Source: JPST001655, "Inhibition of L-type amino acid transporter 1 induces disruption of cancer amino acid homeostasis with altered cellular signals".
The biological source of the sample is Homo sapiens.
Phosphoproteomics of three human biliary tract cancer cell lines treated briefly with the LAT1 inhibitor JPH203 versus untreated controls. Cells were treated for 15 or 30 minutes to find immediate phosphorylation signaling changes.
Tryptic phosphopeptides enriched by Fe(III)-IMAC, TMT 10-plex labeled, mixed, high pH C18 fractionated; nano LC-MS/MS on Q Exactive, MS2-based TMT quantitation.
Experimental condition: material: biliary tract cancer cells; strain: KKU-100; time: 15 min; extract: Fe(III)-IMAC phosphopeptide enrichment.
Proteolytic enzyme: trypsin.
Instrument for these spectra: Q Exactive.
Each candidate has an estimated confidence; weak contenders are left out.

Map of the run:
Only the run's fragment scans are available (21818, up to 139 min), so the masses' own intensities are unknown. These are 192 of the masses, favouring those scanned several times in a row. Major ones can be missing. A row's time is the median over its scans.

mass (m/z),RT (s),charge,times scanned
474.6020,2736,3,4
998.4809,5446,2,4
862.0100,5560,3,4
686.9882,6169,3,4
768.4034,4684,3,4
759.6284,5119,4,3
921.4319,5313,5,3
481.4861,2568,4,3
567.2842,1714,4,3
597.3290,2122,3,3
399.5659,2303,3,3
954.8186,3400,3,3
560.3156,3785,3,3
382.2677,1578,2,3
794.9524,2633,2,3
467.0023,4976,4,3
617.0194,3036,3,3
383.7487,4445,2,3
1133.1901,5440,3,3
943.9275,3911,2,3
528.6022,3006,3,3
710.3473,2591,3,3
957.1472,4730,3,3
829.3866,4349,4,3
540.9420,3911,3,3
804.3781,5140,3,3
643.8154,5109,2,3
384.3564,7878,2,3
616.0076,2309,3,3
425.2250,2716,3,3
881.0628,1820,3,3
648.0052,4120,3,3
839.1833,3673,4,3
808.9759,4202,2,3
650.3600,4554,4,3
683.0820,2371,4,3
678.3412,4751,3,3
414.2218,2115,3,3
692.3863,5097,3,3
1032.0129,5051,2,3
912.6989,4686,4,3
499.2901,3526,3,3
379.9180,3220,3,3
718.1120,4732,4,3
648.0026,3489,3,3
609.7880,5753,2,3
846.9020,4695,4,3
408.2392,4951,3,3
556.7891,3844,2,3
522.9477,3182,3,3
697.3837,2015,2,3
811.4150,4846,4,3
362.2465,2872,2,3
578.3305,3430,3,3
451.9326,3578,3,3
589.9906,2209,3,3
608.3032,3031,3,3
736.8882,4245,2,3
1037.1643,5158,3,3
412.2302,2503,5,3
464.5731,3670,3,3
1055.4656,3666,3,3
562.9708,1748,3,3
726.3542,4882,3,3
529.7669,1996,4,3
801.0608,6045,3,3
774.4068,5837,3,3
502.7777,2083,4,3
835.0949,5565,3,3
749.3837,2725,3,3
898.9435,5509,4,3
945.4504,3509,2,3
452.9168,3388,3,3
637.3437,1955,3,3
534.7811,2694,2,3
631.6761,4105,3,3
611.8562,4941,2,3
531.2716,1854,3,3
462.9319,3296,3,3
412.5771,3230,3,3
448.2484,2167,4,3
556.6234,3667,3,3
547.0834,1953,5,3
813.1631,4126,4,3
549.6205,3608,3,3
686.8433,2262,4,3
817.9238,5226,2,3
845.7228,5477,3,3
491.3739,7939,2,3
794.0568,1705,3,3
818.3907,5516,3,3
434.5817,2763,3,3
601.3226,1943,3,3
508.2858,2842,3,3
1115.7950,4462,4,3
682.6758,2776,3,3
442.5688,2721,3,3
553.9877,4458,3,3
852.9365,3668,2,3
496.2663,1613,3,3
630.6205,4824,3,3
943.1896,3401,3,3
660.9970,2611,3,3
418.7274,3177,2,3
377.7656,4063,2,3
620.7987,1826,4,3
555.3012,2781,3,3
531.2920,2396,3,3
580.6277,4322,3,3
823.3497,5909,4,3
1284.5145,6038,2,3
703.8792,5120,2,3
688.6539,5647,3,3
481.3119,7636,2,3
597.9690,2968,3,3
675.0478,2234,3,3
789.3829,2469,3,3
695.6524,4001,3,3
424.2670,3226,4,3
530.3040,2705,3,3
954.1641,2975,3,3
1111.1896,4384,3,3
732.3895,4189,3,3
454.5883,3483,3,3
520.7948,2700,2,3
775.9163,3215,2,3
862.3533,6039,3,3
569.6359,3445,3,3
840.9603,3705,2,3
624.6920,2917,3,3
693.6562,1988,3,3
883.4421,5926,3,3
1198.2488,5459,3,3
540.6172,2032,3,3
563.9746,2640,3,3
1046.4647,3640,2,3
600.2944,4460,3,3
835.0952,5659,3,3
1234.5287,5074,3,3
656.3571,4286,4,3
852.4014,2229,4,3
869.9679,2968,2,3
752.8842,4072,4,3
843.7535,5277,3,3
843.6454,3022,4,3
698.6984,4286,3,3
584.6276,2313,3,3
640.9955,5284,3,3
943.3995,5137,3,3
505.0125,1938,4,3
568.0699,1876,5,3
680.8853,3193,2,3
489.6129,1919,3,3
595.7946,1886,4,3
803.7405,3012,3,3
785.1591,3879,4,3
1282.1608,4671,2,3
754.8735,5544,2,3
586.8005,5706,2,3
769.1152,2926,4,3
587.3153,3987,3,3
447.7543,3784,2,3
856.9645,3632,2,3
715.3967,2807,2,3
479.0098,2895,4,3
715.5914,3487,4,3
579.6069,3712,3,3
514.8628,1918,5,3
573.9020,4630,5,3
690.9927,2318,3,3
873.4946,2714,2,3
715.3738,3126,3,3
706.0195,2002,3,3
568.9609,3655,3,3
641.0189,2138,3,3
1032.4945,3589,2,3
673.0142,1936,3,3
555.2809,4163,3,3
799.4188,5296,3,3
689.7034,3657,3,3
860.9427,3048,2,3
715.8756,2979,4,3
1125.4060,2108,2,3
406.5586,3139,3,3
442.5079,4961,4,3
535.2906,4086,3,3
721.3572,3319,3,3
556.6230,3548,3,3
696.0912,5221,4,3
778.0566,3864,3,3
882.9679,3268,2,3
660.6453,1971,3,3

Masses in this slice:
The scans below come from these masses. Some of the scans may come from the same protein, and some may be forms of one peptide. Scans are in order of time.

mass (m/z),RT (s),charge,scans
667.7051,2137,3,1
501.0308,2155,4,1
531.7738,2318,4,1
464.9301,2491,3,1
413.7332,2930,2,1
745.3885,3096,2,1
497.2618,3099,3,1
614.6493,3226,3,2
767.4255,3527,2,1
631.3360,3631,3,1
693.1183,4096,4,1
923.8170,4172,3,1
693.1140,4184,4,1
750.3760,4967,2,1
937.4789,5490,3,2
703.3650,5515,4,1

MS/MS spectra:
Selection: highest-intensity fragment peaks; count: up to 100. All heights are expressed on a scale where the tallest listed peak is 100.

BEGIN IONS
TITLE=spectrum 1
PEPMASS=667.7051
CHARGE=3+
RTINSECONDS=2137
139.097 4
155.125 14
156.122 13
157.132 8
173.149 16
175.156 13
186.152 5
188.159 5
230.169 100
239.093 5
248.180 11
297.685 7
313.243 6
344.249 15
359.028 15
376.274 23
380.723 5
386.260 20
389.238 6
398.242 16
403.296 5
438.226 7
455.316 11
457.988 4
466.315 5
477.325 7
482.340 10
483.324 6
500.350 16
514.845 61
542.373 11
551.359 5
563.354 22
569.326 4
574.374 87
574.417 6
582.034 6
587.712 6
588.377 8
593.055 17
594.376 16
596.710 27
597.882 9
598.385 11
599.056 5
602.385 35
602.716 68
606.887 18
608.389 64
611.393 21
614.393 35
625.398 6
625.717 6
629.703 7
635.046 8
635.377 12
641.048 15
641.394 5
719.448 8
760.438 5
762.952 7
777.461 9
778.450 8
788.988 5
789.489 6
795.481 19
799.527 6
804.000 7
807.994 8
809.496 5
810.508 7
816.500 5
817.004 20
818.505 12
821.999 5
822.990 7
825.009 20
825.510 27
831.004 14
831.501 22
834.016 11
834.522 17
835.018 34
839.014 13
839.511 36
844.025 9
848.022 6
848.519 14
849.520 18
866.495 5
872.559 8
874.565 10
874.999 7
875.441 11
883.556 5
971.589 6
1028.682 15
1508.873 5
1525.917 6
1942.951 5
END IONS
Ions assigned: y(1)+ 376.274; y(2)+ 477.325; y(3)+ 574.374; y(4)++ 466.315; y(5)+ 1028.682; y(5)++ 514.845; b(2)+ 542.373; y(7)-H3PO4++ 597.882; b(3)-H3PO4+ 611.393; b(5)-H3PO4+ 875.441; b(5)-H3PO4++ 438.226; precursor-H3PO4+++ 635.046; intact tag 230.169; y(7)-H3PO4++ 13C 598.385; precursor-H3PO4+++ 13C 635.377
Possible peptides:
1. [TMT6plex]-RRS[Phospho]PS[Phospho]PK[TMT6plex]PTK[TMT6plex]: almost certain

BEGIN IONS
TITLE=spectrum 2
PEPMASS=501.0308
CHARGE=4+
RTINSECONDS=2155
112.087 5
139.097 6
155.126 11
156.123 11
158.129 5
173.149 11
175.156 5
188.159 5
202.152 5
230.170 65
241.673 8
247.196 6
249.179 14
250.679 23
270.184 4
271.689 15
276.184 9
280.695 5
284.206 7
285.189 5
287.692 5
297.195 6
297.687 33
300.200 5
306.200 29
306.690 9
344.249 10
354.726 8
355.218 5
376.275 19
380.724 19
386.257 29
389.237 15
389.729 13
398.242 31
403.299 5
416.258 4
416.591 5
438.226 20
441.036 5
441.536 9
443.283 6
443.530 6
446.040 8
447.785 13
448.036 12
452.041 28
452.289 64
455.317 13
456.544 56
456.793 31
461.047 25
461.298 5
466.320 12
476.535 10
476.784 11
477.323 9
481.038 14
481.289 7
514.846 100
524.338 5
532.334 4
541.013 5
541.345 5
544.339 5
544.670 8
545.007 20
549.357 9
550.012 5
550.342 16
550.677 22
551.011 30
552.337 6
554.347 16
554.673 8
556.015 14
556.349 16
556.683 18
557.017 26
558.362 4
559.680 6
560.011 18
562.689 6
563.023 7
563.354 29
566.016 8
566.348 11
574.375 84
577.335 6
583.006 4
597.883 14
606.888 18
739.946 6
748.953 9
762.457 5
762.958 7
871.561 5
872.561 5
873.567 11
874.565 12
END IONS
The same neutral mass as scan 1, at another charge and at about the same time. The peaks in common include that scan's y(1)+, y(2)+, y(3)+, y(4)++ and y(5)++.
Ions assigned: y(1)+ 376.275; y(2)+ 477.323; y(3)+ 574.375; y(3)++ 287.692; y(4)++ 466.320; y(5)++ 514.846; b(2)++ 271.689; y(6)-H3PO4++ 549.357; y(7)-H3PO4++ 597.883; b(3)-H3PO4++ 306.200; b(4)-H3PO4++ 354.726; b(5)-H3PO4++ 438.226; precursor-H3PO4++++ 476.535; imm(R-NH3) 112.087; intact tag 230.170; precursor-H3PO4++++ 13C 476.784
Possible peptides:
1. [TMT6plex]-RRS[Phospho]PS[Phospho]PK[TMT6plex]PTK[TMT6plex]: almost certain

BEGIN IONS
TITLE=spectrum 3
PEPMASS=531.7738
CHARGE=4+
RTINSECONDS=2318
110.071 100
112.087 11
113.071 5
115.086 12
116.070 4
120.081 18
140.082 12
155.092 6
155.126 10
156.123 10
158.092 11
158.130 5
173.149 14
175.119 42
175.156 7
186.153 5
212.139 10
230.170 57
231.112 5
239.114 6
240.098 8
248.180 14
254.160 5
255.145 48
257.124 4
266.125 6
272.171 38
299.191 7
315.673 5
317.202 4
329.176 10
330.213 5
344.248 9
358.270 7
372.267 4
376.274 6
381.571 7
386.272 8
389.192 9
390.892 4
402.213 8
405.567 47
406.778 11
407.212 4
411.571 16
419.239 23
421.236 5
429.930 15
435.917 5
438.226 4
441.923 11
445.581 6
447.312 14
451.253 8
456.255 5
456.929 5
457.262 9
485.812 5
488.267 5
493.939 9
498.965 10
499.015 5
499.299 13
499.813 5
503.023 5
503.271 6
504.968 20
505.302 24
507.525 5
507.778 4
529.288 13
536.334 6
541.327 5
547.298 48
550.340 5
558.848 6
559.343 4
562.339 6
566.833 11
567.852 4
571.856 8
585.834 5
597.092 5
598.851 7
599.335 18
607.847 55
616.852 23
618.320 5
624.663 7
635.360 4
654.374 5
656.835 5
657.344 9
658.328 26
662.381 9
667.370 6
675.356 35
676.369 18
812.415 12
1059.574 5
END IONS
Ions assigned: y(1)+ 175.119; y(2)+ 272.171; y(3)+ 419.239; y(4)+ 547.298; y(5)+ 675.356; y(6)+ 812.415; b(1)+ 386.272; b(2)++ 372.267; b(7)++ 656.835; b(7)+++ 438.226; y(1)-NH3+ 158.092; y(2)-H2O+ 254.160; y(2)-NH3+ 255.145; y(3)-NH3+ 402.213; y(4)-H2O+ 529.288; y(5)-NH3+ 658.328; b(3)-H3PO4++ 406.778; b(5)-H3PO4++ 499.813; b(7)-H3PO4++ 607.847; internal-QQ 257.124; internal-HQ 266.125; imm(H) 110.071; imm(R-NH3) 112.087; imm(F) 120.081; intact tag 230.170
Possible peptides:
1. [TMT6plex]-RK[TMT6plex]S[Phospho]GETDHQQFPR: highly likely
2. [TMT6plex]-RK[TMT6plex]SGET[Phospho]DHQQFPR: less likely
The fragments leave the site open.

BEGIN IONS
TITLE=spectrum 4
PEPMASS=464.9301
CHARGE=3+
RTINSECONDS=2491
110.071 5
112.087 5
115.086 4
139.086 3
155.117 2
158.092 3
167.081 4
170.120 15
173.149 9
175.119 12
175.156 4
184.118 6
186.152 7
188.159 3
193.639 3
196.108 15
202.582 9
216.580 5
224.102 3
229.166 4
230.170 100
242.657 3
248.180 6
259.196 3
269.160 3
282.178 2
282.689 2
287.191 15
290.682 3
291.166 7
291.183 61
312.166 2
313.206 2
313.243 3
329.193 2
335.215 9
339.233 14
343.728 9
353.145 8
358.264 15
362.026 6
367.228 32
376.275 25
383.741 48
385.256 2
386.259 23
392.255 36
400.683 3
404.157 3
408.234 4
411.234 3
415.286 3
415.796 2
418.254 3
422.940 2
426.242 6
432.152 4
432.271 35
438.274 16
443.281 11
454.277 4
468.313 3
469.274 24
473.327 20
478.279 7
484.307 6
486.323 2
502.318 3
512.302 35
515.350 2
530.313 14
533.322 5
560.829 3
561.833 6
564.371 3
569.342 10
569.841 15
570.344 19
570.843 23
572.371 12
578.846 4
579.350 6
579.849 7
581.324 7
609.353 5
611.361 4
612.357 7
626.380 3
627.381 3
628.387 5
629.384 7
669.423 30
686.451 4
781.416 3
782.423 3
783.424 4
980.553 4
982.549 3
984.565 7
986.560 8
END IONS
Ions assigned: y(1)+ 376.275; y(4)+ 686.451; y(4)++ 343.728; y(5)++ 392.255; b(1)+ 287.191; b(2)+ 386.259; b(3)+ 443.281; y(2)-NH3+ 515.350; y(3)-NH3+ 572.371; y(4)-NH3+ 669.423; y(4)-NH3++ 335.215; y(5)-NH3++ 383.741; b(4)-H3PO4+ 512.302; b(5)-H3PO4+ 609.353; a(1)+ 259.196; a(2)+ 358.264; a(3)+ 415.286; precursor-H3PO4+++ 432.271; internal-PPGR 408.234; imm(R-NH3) 112.087; intact tag 230.170
Possible peptides:
1. [TMT6plex]-GVGS[Phospho]PPGRK[TMT6plex]: almost certain

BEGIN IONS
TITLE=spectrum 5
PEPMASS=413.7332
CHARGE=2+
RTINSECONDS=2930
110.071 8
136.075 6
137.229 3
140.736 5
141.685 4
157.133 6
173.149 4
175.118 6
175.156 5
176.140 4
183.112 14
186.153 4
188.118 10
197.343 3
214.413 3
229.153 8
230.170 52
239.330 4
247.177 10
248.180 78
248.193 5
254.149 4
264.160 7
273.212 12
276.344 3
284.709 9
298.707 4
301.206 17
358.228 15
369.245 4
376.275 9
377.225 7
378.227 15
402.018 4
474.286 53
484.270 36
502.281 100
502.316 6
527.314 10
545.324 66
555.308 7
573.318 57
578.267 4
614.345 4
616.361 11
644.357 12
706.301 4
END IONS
Ions assigned: y(1)+ 175.118; y(3)+ 474.286; y(4)+ 545.324; y(5)+ 616.361; a(2)+ 183.112; a(3)+ 254.149
Possible peptides:
1. [Acetyl]-APAAWLR: highly likely

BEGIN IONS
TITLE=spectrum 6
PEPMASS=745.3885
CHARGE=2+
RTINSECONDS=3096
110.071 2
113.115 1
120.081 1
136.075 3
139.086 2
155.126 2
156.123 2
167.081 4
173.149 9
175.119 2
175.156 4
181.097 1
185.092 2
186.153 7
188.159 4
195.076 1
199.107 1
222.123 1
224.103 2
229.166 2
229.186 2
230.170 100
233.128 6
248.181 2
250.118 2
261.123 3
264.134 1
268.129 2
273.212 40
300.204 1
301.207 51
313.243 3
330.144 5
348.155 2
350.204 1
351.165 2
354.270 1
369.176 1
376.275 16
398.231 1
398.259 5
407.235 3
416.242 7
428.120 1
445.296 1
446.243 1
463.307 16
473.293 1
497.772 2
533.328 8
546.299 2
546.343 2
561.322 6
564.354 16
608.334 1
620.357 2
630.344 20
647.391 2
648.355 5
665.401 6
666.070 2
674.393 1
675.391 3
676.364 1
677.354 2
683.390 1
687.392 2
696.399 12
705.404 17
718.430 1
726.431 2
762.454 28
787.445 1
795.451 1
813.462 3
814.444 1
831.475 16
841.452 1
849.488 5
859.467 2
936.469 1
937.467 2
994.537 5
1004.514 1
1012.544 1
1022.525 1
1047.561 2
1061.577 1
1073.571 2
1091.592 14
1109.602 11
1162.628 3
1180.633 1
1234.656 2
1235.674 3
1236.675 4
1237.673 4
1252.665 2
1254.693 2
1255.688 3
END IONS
Ions assigned: y(1)+ 376.275; y(2)+ 463.307; y(3)+ 564.354; y(4)+ 665.401; y(5)+ 762.454; b(1)+ 301.207; b(2)+ 398.259; b(3)+ 561.322; y(2)-H2O+ 445.296; y(3)-H2O+ 546.343; y(4)-H2O+ 647.391; y(6)-H3PO4+ 831.475; y(6)-H3PO4++ 416.242; y(7)-H3PO4+ 994.537; y(7)-H3PO4++ 497.772; y(8)-H3PO4+ 1091.592; y(8)-H3PO4++ 546.299; b(4)-H3PO4+ 630.344; a(1)+ 273.212; a(3)+ 533.328; precursor-H3PO4++ 696.399; internal-PT-H2O 181.097; internal-PT 199.107; internal-PY-CO 233.128; internal-PY 261.123; internal-PYS[Phospho] 428.120; imm(Y) 136.075; intact tag 230.170
Possible peptides:
1. [TMT6plex]-APYS[Phospho]PTTSK[TMT6plex]: almost certain

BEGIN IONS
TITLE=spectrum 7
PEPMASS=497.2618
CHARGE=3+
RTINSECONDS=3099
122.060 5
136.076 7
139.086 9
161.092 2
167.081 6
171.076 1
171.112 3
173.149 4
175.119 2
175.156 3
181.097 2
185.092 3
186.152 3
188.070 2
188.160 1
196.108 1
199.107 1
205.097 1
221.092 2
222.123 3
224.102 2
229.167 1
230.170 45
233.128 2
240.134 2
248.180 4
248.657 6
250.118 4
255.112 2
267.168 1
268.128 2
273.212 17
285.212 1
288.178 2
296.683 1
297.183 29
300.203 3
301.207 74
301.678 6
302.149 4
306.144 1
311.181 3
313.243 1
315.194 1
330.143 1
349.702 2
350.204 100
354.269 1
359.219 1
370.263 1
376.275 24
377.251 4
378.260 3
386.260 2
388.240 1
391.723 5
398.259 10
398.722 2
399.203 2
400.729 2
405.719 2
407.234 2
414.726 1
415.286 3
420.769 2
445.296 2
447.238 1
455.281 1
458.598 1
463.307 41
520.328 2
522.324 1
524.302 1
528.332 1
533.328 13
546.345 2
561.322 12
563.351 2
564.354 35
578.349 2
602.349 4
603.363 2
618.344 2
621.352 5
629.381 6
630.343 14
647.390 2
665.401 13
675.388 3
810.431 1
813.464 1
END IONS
The same neutral mass as scan 6, at another charge and at about the same time. Shared peaks include scan 6's b(1)+, b(2)+, b(3)+, y(1)+, y(2)+, y(3)+ and y(4)+.
Ions assigned: y(1)+ 376.275; y(2)+ 463.307; y(3)+ 564.354; y(4)+ 665.401; b(1)+ 301.207; b(2)+ 398.259; b(3)+ 561.322; y(2)-H2O+ 445.296; y(3)-H2O+ 546.345; y(4)-H2O+ 647.390; b(4)-H3PO4+ 630.343; a(1)+ 273.212; a(2)+ 370.263; a(3)+ 533.328; internal-PT-CO 171.112; internal-PT-H2O 181.097; internal-PT 199.107; imm(Y) 136.076; intact tag 230.170
Possible peptides:
1. [TMT6plex]-APYS[Phospho]PTTSK[TMT6plex]: almost certain

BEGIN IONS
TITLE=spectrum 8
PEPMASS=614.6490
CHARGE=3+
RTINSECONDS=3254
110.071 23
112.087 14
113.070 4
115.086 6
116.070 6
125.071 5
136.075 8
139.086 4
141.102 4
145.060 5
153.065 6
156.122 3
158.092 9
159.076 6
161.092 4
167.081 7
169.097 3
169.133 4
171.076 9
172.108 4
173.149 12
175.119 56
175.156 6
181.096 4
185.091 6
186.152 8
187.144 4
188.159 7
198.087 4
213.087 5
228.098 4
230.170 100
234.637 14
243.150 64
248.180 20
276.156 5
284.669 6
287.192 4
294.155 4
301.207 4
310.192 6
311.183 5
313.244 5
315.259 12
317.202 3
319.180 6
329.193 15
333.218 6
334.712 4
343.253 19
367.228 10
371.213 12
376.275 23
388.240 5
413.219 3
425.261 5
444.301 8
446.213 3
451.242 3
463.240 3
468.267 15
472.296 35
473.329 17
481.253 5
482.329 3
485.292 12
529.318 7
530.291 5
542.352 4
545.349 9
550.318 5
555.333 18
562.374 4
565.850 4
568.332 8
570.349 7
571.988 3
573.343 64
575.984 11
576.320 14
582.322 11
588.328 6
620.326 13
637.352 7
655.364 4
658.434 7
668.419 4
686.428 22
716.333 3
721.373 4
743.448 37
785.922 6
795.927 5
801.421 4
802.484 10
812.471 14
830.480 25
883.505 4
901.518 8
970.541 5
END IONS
Ions assigned: y(1)+ 175.119; y(3)+ 388.240; y(4)+ 485.292; y(4)++ 243.150; b(1)+ 343.253; b(2)+ 472.296; b(3)+ 573.343; b(4)+ 686.428; b(5)+ 743.448; b(6)+ 830.480; b(7)+ 901.518; y(1)-NH3+ 158.092; y(3)-NH3+ 371.213; y(4)-NH3+ 468.267; y(4)-NH3++ 234.637; y(5)-H3PO4+ 568.332; y(5)-H3PO4++ 284.669; y(6)-H3PO4+ 655.364; b(3)-H2O+ 555.333; b(4)-H2O+ 668.419; b(6)-H2O+ 812.471; b(7)-H2O+ 883.505; b(8)-H2O+ 970.541; a(1)+ 315.259; a(2)+ 444.301; a(3)+ 545.349; a(4)+ 658.434; a(6)+ 802.484; internal-GS 145.060; internal-SA 159.076; internal-PGR 311.183; imm(R-NH3) 112.087; intact tag 230.170
Possible peptides:
1. [TMT6plex]-LETLGSASTST[Phospho]PGRR: highly likely

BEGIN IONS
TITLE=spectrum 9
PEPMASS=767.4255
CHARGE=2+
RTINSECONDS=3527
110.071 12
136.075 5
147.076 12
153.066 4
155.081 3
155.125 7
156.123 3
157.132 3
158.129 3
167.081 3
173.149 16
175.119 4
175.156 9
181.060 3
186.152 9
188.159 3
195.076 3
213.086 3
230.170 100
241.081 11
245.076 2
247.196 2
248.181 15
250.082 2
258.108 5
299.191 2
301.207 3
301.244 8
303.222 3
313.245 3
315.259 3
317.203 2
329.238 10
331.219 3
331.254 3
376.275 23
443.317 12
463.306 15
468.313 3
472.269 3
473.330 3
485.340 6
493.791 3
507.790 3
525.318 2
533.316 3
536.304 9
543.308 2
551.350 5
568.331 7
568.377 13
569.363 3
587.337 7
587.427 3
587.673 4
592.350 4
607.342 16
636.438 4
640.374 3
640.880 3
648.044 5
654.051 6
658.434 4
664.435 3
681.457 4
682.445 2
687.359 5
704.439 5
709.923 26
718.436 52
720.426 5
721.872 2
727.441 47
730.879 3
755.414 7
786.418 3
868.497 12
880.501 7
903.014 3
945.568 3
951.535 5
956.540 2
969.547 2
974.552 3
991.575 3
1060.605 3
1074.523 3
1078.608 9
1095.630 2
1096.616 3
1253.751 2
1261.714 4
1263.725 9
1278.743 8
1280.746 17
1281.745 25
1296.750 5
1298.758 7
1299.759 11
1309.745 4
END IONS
Ions assigned: y(1)+ 376.275; y(2)+ 463.306; y(3)+ 592.350; y(4)+ 755.414; y(5)+ 868.497; b(1)+ 329.238; b(2)+ 485.340; y(6)-H3PO4+ 951.535; b(2)-NH3+ 468.313; b(3)-H3PO4+ 568.377; b(4)-H3PO4+ 681.457; b(7)-H3PO4+ 1060.605; a(1)+ 301.244; precursor-H3PO4++ 718.436; imm(Y) 136.075; intact tag 230.170
Possible peptides:
1. [TMT6plex]-VRT[Phospho]IYESK[TMT6plex]: almost certain

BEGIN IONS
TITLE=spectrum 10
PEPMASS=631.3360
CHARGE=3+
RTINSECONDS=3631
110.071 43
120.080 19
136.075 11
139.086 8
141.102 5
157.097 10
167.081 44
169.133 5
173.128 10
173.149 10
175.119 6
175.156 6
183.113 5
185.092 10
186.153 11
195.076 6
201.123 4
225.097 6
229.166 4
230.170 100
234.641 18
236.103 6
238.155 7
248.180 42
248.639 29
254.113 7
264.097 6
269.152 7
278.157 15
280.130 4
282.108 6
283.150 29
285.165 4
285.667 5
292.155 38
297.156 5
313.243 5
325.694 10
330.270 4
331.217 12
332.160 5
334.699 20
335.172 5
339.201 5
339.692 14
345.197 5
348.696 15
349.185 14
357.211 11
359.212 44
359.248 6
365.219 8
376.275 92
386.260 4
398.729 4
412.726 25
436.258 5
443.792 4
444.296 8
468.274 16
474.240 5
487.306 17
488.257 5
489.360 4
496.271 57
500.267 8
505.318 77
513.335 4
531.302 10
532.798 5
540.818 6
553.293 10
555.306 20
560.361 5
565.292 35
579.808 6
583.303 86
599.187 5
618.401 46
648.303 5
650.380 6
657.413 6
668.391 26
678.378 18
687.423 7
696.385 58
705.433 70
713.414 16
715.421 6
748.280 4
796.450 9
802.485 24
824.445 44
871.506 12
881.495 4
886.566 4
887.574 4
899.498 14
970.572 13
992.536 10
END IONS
Ions assigned: y(1)+ 376.275; y(2)+ 505.318; y(3)+ 618.401; y(4)+ 705.433; y(5)+ 802.485; b(1)+ 359.212; b(2)+ 496.271; b(2)++ 248.639; b(3)+ 583.303; b(3)++ 292.155; b(4)+ 696.385; b(4)++ 348.696; b(5)+ 824.445; b(5)++ 412.726; y(1)-NH3+ 359.248; y(2)-H2O+ 487.306; y(4)-H2O+ 687.423; y(6)-H3PO4+ 871.506; y(6)-H3PO4++ 436.258; y(7)-H3PO4+ 970.572; b(3)-H2O+ 565.292; b(3)-H2O++ 283.150; b(4)-H2O+ 678.378; b(4)-H2O++ 339.692; b(7)-H3PO4+ 992.536; a(1)+ 331.217; a(2)+ 468.274; a(3)+ 555.306; a(4)+ 668.391; a(5)+ 796.450; internal-PS-CO 157.097; internal-PS-H2O 167.081; internal-SL-CO 173.128; internal-SL-H2O 183.113; internal-PS 185.092; internal-SL 201.123; internal-HS 225.097; imm(H) 110.071; intact tag 230.170
Possible peptides:
1. [TMT6plex]-EHSLQVS[Phospho]PSLEK[TMT6plex]: almost certain

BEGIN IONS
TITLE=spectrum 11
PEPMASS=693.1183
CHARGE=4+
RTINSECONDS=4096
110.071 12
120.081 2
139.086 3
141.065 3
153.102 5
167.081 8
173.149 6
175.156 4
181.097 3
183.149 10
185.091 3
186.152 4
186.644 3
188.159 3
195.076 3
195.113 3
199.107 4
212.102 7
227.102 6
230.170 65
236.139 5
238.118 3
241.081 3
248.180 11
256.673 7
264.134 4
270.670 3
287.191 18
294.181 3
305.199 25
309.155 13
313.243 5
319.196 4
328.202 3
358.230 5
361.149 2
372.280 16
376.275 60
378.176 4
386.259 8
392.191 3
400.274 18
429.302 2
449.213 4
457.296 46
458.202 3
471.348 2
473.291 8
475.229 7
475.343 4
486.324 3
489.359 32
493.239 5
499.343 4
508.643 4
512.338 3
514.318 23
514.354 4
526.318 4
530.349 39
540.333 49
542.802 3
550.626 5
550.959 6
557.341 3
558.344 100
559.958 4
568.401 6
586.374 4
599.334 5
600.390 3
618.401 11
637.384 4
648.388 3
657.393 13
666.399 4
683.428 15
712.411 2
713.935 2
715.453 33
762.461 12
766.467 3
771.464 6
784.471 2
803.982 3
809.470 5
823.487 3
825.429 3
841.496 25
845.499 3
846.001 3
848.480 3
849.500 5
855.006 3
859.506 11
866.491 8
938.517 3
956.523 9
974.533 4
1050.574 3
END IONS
Ions assigned: y(1)+ 376.275; y(2)+ 489.359; y(3)+ 618.401; y(4)+ 715.453; y(4)++ 358.230; y(6)+ 859.506; y(7)+ 974.533; y(8)++ 666.399; y(10)++ 771.464; b(1)+ 287.191; b(2)+ 400.274; b(3)+ 457.296; b(4)+ 558.344; b(7)+ 866.491; y(2)-H2O+ 471.348; y(3)-H2O+ 600.390; y(5)-H2O+ 784.471; y(6)-H2O+ 841.496; y(7)-H2O+ 956.523; y(8)-H2O++ 657.393; y(9)-H2O++ 713.935; y(10)-H2O++ 762.461; b(4)-H2O+ 540.333; b(5)-H2O+ 637.384; b(7)-H2O+ 848.480; a(2)+ 372.280; a(3)+ 429.302; a(4)+ 530.349; internal-SP-H2O 167.081; internal-TP-H2O 181.097; internal-SP 185.091; internal-PP 195.113; internal-TP 199.107; internal-PN 212.102; internal-PE 227.102; internal-PPN 309.155; internal-K[TMT6plex]N[Deamidated] 473.291; internal-PIK[TMT6plex] 568.401; internal-IK[TMT6plex]N[Deamidated] 586.374; internal-PIK[TMT6plex]N[Deamidated] 683.428; intact tag 230.170
Possible peptides:
1. [TMT6plex]-GIGTPPNT[Phospho]T[Phospho]PIK[TMT6plex]N[Deamidated]GSPEIK[TMT6plex]: highly likely

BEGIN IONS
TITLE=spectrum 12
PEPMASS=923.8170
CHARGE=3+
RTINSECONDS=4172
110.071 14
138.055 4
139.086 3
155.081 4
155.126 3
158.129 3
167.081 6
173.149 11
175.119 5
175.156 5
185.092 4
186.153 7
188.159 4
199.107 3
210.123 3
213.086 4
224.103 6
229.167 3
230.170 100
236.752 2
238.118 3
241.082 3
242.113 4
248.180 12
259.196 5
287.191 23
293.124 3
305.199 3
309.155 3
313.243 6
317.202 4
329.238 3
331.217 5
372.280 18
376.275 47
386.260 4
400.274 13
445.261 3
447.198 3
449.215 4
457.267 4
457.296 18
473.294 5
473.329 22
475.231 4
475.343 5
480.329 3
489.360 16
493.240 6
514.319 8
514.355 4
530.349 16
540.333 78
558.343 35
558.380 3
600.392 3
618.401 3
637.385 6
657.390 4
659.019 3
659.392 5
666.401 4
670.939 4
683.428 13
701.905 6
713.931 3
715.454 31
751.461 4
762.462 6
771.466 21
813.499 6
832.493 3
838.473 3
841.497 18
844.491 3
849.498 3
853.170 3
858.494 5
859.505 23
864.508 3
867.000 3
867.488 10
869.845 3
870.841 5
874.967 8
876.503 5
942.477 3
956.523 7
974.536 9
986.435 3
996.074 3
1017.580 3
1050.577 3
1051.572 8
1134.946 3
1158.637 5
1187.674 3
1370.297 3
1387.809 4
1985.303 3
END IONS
The same neutral mass as scan 11, in a different charge state. Recurring here: scan 11's y(1)+, y(2)+, y(3)+, y(4)+, y(6)+, y(7)+, y(8)++ and y(10)++.
Ions assigned: y(1)+ 376.275; y(2)+ 489.360; y(3)+ 618.401; y(4)+ 715.454; y(6)+ 859.505; y(7)+ 974.536; y(8)++ 666.401; y(10)++ 771.466; b(1)+ 287.191; b(2)+ 400.274; b(3)+ 457.296; b(4)+ 558.343; y(3)-H2O+ 600.392; y(6)-H2O+ 841.497; y(7)-H2O+ 956.523; y(8)-H2O++ 657.390; y(9)-H2O++ 713.931; y(10)-H2O++ 762.462; b(4)-H2O+ 540.333; b(5)-H2O+ 637.385; a(1)+ 259.196; a(2)+ 372.280; a(4)+ 530.349; internal-SP-H2O 167.081; internal-SP 185.092; internal-TP 199.107; internal-GSP-H2O 224.103; internal-GSP 242.113; internal-PPN 309.155; internal-K[TMT6plex]N[Deamidated] 473.294; internal-PIK[TMT6plex]N[Deamidated] 683.428; intact tag 230.170
Possible peptides:
1. [TMT6plex]-GIGTPPNT[Phospho]T[Phospho]PIK[TMT6plex]N[Deamidated]GSPEIK[TMT6plex]: highly likely

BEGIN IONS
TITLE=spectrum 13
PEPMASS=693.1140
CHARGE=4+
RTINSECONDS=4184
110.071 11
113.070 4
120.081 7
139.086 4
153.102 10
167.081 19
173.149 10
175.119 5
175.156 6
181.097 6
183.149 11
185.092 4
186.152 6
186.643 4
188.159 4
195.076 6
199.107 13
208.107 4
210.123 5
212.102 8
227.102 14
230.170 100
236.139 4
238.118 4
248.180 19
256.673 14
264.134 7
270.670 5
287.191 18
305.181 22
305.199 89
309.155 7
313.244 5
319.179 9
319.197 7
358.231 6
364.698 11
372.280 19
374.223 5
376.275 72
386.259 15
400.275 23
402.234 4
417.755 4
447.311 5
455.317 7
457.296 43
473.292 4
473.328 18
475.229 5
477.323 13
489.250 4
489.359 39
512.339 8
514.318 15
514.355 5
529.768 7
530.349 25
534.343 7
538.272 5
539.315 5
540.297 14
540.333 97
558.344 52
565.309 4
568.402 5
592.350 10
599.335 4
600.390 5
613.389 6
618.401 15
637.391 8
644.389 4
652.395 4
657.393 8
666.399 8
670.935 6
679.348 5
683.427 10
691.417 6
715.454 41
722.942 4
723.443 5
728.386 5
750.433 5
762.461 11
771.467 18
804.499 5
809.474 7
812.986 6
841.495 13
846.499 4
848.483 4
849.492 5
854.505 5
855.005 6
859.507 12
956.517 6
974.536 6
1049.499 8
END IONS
The same neutral mass as scan 12, at another charge and at about the same time. Shared peaks include that scan's y(1)+, y(2)+, y(3)+, y(4)+, y(6)+, y(7)+, y(8)++ and y(10)++.
Ions assigned: y(1)+ 376.275; y(2)+ 489.359; y(3)+ 618.401; y(4)+ 715.454; y(4)++ 358.231; y(6)+ 859.507; y(7)+ 974.536; y(8)++ 666.399; y(9)++ 722.942; y(10)++ 771.467; b(1)+ 287.191; b(2)+ 400.275; b(3)+ 457.296; b(4)+ 558.344; y(3)-H2O+ 600.390; y(6)-H2O+ 841.495; y(7)-H2O+ 956.517; y(8)-H2O++ 657.393; y(10)-H2O++ 762.461; y(11)-H3PO4++ 812.986; b(4)-H2O+ 540.333; b(5)-H2O+ 637.391; b(7)-H2O+ 848.483; a(2)+ 372.280; a(4)+ 530.349; internal-SP-H2O 167.081; internal-TP-H2O 181.097; internal-SP 185.092; internal-TP 199.107; internal-PN 212.102; internal-PE 227.102; internal-PPN 309.155; internal-K[TMT6plex]N[Deamidated] 473.292; internal-PIK[TMT6plex] 568.402; internal-PIK[TMT6plex]N[Deamidated] 683.427; intact tag 230.170; y(9)++ 13C 723.443
Possible peptides:
1. [TMT6plex]-GIGTPPNT[Phospho]T[Phospho]PIK[TMT6plex]N[Deamidated]GSPEIK[TMT6plex]: highly likely

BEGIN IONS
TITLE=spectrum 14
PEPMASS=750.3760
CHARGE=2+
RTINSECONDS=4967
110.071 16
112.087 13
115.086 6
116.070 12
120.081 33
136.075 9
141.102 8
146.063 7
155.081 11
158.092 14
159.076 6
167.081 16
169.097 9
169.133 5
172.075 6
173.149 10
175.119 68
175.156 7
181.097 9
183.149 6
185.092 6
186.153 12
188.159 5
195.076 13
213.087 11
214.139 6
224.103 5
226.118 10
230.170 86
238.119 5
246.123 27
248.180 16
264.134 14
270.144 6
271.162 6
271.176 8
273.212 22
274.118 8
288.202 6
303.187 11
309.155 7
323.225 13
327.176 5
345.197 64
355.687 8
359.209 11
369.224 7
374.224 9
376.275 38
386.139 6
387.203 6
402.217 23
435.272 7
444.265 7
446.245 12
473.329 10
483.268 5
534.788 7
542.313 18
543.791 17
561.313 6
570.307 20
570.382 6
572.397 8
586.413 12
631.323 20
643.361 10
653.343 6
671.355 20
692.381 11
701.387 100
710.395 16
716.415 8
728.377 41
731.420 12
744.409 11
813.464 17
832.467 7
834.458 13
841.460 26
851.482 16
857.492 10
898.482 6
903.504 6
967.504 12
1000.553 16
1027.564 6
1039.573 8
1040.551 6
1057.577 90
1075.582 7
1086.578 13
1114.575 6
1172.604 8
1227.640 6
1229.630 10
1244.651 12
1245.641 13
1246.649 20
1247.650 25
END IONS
Ions assigned: y(1)+ 175.119; y(2)+ 288.202; y(3)+ 435.272; b(1)+ 345.197; b(2)+ 402.217; b(4)+ 570.307; b(5)+ 671.355; b(6)+ 728.377; b(7)+ 841.460; b(8)+ 898.482; y(1)-NH3+ 158.092; y(2)-NH3+ 271.176; y(5)-H3PO4+ 561.313; y(7)-H3PO4+ 731.420; y(8)-H3PO4+ 832.467; y(9)-H3PO4+ 903.504; y(10)-H3PO4+ 1000.553; y(11)-H3PO4+ 1057.577; b(5)-H2O+ 653.343; b(9)-H3PO4+ 967.504; b(10)-H3PO4+ 1114.575; a(2)+ 374.224; a(4)+ 542.313; a(5)+ 643.361; a(7)+ 813.464; precursor-H3PO4++ 701.387; internal-PA-CO 141.102; internal-GP 155.081; internal-TG 159.076; internal-PA 169.097; internal-GPA 226.118; internal-PAT 270.144; imm(R-NH3) 112.087; imm(F) 120.081; intact tag 230.170
Possible peptides:
1. [TMT6plex]-DGPATGLGS[Phospho]FLR: almost certain

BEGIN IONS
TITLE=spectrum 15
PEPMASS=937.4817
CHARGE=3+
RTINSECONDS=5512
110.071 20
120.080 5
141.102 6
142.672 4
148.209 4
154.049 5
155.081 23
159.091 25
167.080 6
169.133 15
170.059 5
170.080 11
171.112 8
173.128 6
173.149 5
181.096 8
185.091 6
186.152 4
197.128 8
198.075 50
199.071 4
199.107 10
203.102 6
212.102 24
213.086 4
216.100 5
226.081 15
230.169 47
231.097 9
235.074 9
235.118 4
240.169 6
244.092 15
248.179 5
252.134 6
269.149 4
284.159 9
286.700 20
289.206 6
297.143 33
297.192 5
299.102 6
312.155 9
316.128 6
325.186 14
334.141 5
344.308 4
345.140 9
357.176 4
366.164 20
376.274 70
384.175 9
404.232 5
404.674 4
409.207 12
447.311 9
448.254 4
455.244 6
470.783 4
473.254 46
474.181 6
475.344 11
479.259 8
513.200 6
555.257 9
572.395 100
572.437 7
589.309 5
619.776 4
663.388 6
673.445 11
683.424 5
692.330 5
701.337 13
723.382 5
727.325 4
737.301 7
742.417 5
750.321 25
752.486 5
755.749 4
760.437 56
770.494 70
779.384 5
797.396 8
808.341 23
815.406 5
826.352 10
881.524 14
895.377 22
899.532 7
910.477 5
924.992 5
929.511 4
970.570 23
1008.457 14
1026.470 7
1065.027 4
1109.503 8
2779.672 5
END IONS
Ions assigned: y(1)+ 376.274; y(2)+ 475.344; y(3)+ 572.395; y(3)++ 286.700; y(4)+ 673.445; y(5)+ 770.494; y(6)+ 899.532; b(2)+ 404.232; b(6)+ 826.352; b(8)+ 1026.470; y(5)-H2O+ 752.486; y(6)-H2O+ 881.524; b(3)-H3PO4+ 473.254; b(5)-H2O+ 737.301; b(6)-H2O+ 808.341; b(7)-H3PO4+ 815.406; b(7)-H2O+ 895.377; b(8)-H2O+ 1008.457; b(9)-H2O+ 1109.503; a(1)+ 289.206; internal-TEN 345.140; internal-NEL 357.176; internal-TENE 474.181; imm(W) 159.091; intact tag 230.169
Possible peptides:
1. [TMT6plex]-SSS[Phospho]PSASLTENELLWEPTPVK[TMT6plex]: almost certain

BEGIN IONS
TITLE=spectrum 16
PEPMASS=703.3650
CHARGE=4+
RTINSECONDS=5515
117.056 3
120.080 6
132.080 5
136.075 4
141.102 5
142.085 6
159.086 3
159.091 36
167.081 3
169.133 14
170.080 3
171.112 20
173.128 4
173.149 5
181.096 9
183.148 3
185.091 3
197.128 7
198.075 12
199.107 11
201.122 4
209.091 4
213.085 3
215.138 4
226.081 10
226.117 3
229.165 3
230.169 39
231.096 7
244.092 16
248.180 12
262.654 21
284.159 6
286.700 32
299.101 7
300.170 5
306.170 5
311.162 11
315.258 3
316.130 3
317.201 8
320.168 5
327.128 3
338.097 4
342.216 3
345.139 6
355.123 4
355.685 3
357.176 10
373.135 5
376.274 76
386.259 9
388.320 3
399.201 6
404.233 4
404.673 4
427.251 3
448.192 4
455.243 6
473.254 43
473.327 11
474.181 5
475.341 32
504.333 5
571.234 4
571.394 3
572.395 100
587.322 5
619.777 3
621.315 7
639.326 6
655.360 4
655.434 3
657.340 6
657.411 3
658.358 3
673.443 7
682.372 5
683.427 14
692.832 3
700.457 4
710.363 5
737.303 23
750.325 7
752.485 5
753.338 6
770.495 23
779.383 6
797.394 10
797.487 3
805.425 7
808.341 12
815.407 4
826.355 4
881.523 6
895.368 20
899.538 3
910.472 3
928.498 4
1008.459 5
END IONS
Same neutral mass as scan 15, at another charge and at about the same time. The peaks in common include that scan's b(6)+, y(1)+, y(2)+, y(3)+, y(3)++, y(4)+, y(5)+ and y(6)+.
Ions assigned: y(1)+ 376.274; y(2)+ 475.341; y(3)+ 572.395; y(3)++ 286.700; y(4)+ 673.443; y(5)+ 770.495; y(6)+ 899.538; b(1)+ 317.201; b(2)+ 404.233; b(3)+ 571.234; b(6)+ 826.355; y(4)-H2O+ 655.434; y(5)-H2O+ 752.485; y(6)-H2O+ 881.523; b(3)-H3PO4+ 473.254; b(5)-H3PO4+ 657.340; b(5)-H2O+ 737.303; b(6)-H2O+ 808.341; b(7)-H3PO4+ 815.407; b(7)-H2O+ 895.368; b(8)-H3PO4+ 928.498; b(8)-H2O+ 1008.459; internal-PS-H2O 167.081; internal-PV-CO 169.133; internal-PT-CO 171.112; internal-SL-CO 173.128; internal-PT-H2O 181.096; internal-PS 185.091; internal-PV 197.128; internal-PT 199.107; internal-SL 201.122; internal-TE-H2O 213.085; internal-LT 215.138; internal-EN-H2O 226.081; internal-TE 231.096; internal-EN 244.092; internal-LW 300.170; internal-WE 316.130; internal-TEN-H2O 327.128; internal-TEN 345.139; internal-ENE-H2O 355.123; internal-NEL 357.176; internal-ENE 373.135; internal-TENE 474.181; imm(W) 159.091; intact tag 230.169
Possible peptides:
1. [TMT6plex]-SSS[Phospho]PSASLTENELLWEPTPVK[TMT6plex]: almost certain

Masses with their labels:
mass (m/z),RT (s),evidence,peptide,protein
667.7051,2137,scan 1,[TMT6plex]-RRS[Phospho]PS[Phospho]PK[TMT6plex]PTK[TMT6plex],RNPS1
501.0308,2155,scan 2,[TMT6plex]-RRS[Phospho]PS[Phospho]PK[TMT6plex]PTK[TMT6plex],RNPS1
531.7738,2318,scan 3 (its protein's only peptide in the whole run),[TMT6plex]-RK[TMT6plex]S[Phospho]GETDHQQFPR (site uncertain),ANKRD26 (rests on one peptide)
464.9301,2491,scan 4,[TMT6plex]-GVGS[Phospho]PPGRK[TMT6plex],NSD2 (or a close relative)
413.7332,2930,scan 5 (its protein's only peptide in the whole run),[Acetyl]-APAAWLR,MMP11 (rests on one peptide)
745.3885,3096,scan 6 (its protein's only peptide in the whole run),[TMT6plex]-APYS[Phospho]PTTSK[TMT6plex],VCPIP1 (rests on one peptide)
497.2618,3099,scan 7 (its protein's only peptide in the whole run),[TMT6plex]-APYS[Phospho]PTTSK[TMT6plex],VCPIP1 (rests on one peptide)
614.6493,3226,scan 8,[TMT6plex]-LETLGSASTST[Phospho]PGRR,CDCA5
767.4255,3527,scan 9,[TMT6plex]-VRT[Phospho]IYESK[TMT6plex],DKC1
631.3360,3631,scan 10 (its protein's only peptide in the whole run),[TMT6plex]-EHSLQVS[Phospho]PSLEK[TMT6plex],KIF20A (rests on one peptide)
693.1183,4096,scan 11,[TMT6plex]-GIGTPPNT[Phospho]T[Phospho]PIK[TMT6plex]N[Deamidated]GSPEIK[TMT6plex],NSD2 (or a close relative)
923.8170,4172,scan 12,[TMT6plex]-GIGTPPNT[Phospho]T[Phospho]PIK[TMT6plex]N[Deamidated]GSPEIK[TMT6plex],NSD2 (or a close relative)
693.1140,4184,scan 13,[TMT6plex]-GIGTPPNT[Phospho]T[Phospho]PIK[TMT6plex]N[Deamidated]GSPEIK[TMT6plex],NSD2 (or a close relative)
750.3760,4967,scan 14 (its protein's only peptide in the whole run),[TMT6plex]-DGPATGLGS[Phospho]FLR,POLE (rests on one peptide)
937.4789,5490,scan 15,[TMT6plex]-SSS[Phospho]PSASLTENELLWEPTPVK[TMT6plex],NSD2
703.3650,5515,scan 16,[TMT6plex]-SSS[Phospho]PSASLTENELLWEPTPVK[TMT6plex],NSD2

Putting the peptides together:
- Scans 4, 11, 12, 13, 15 and 16: 3 peptides of Isoform 3 of Histone-lysine N-methyltransferase NSD2 (NSD2, O96028-3). These scans cover residues 107-125, 434-442 and 616-636 of its 647 residues. 2 of the peptides could also come from a close relative.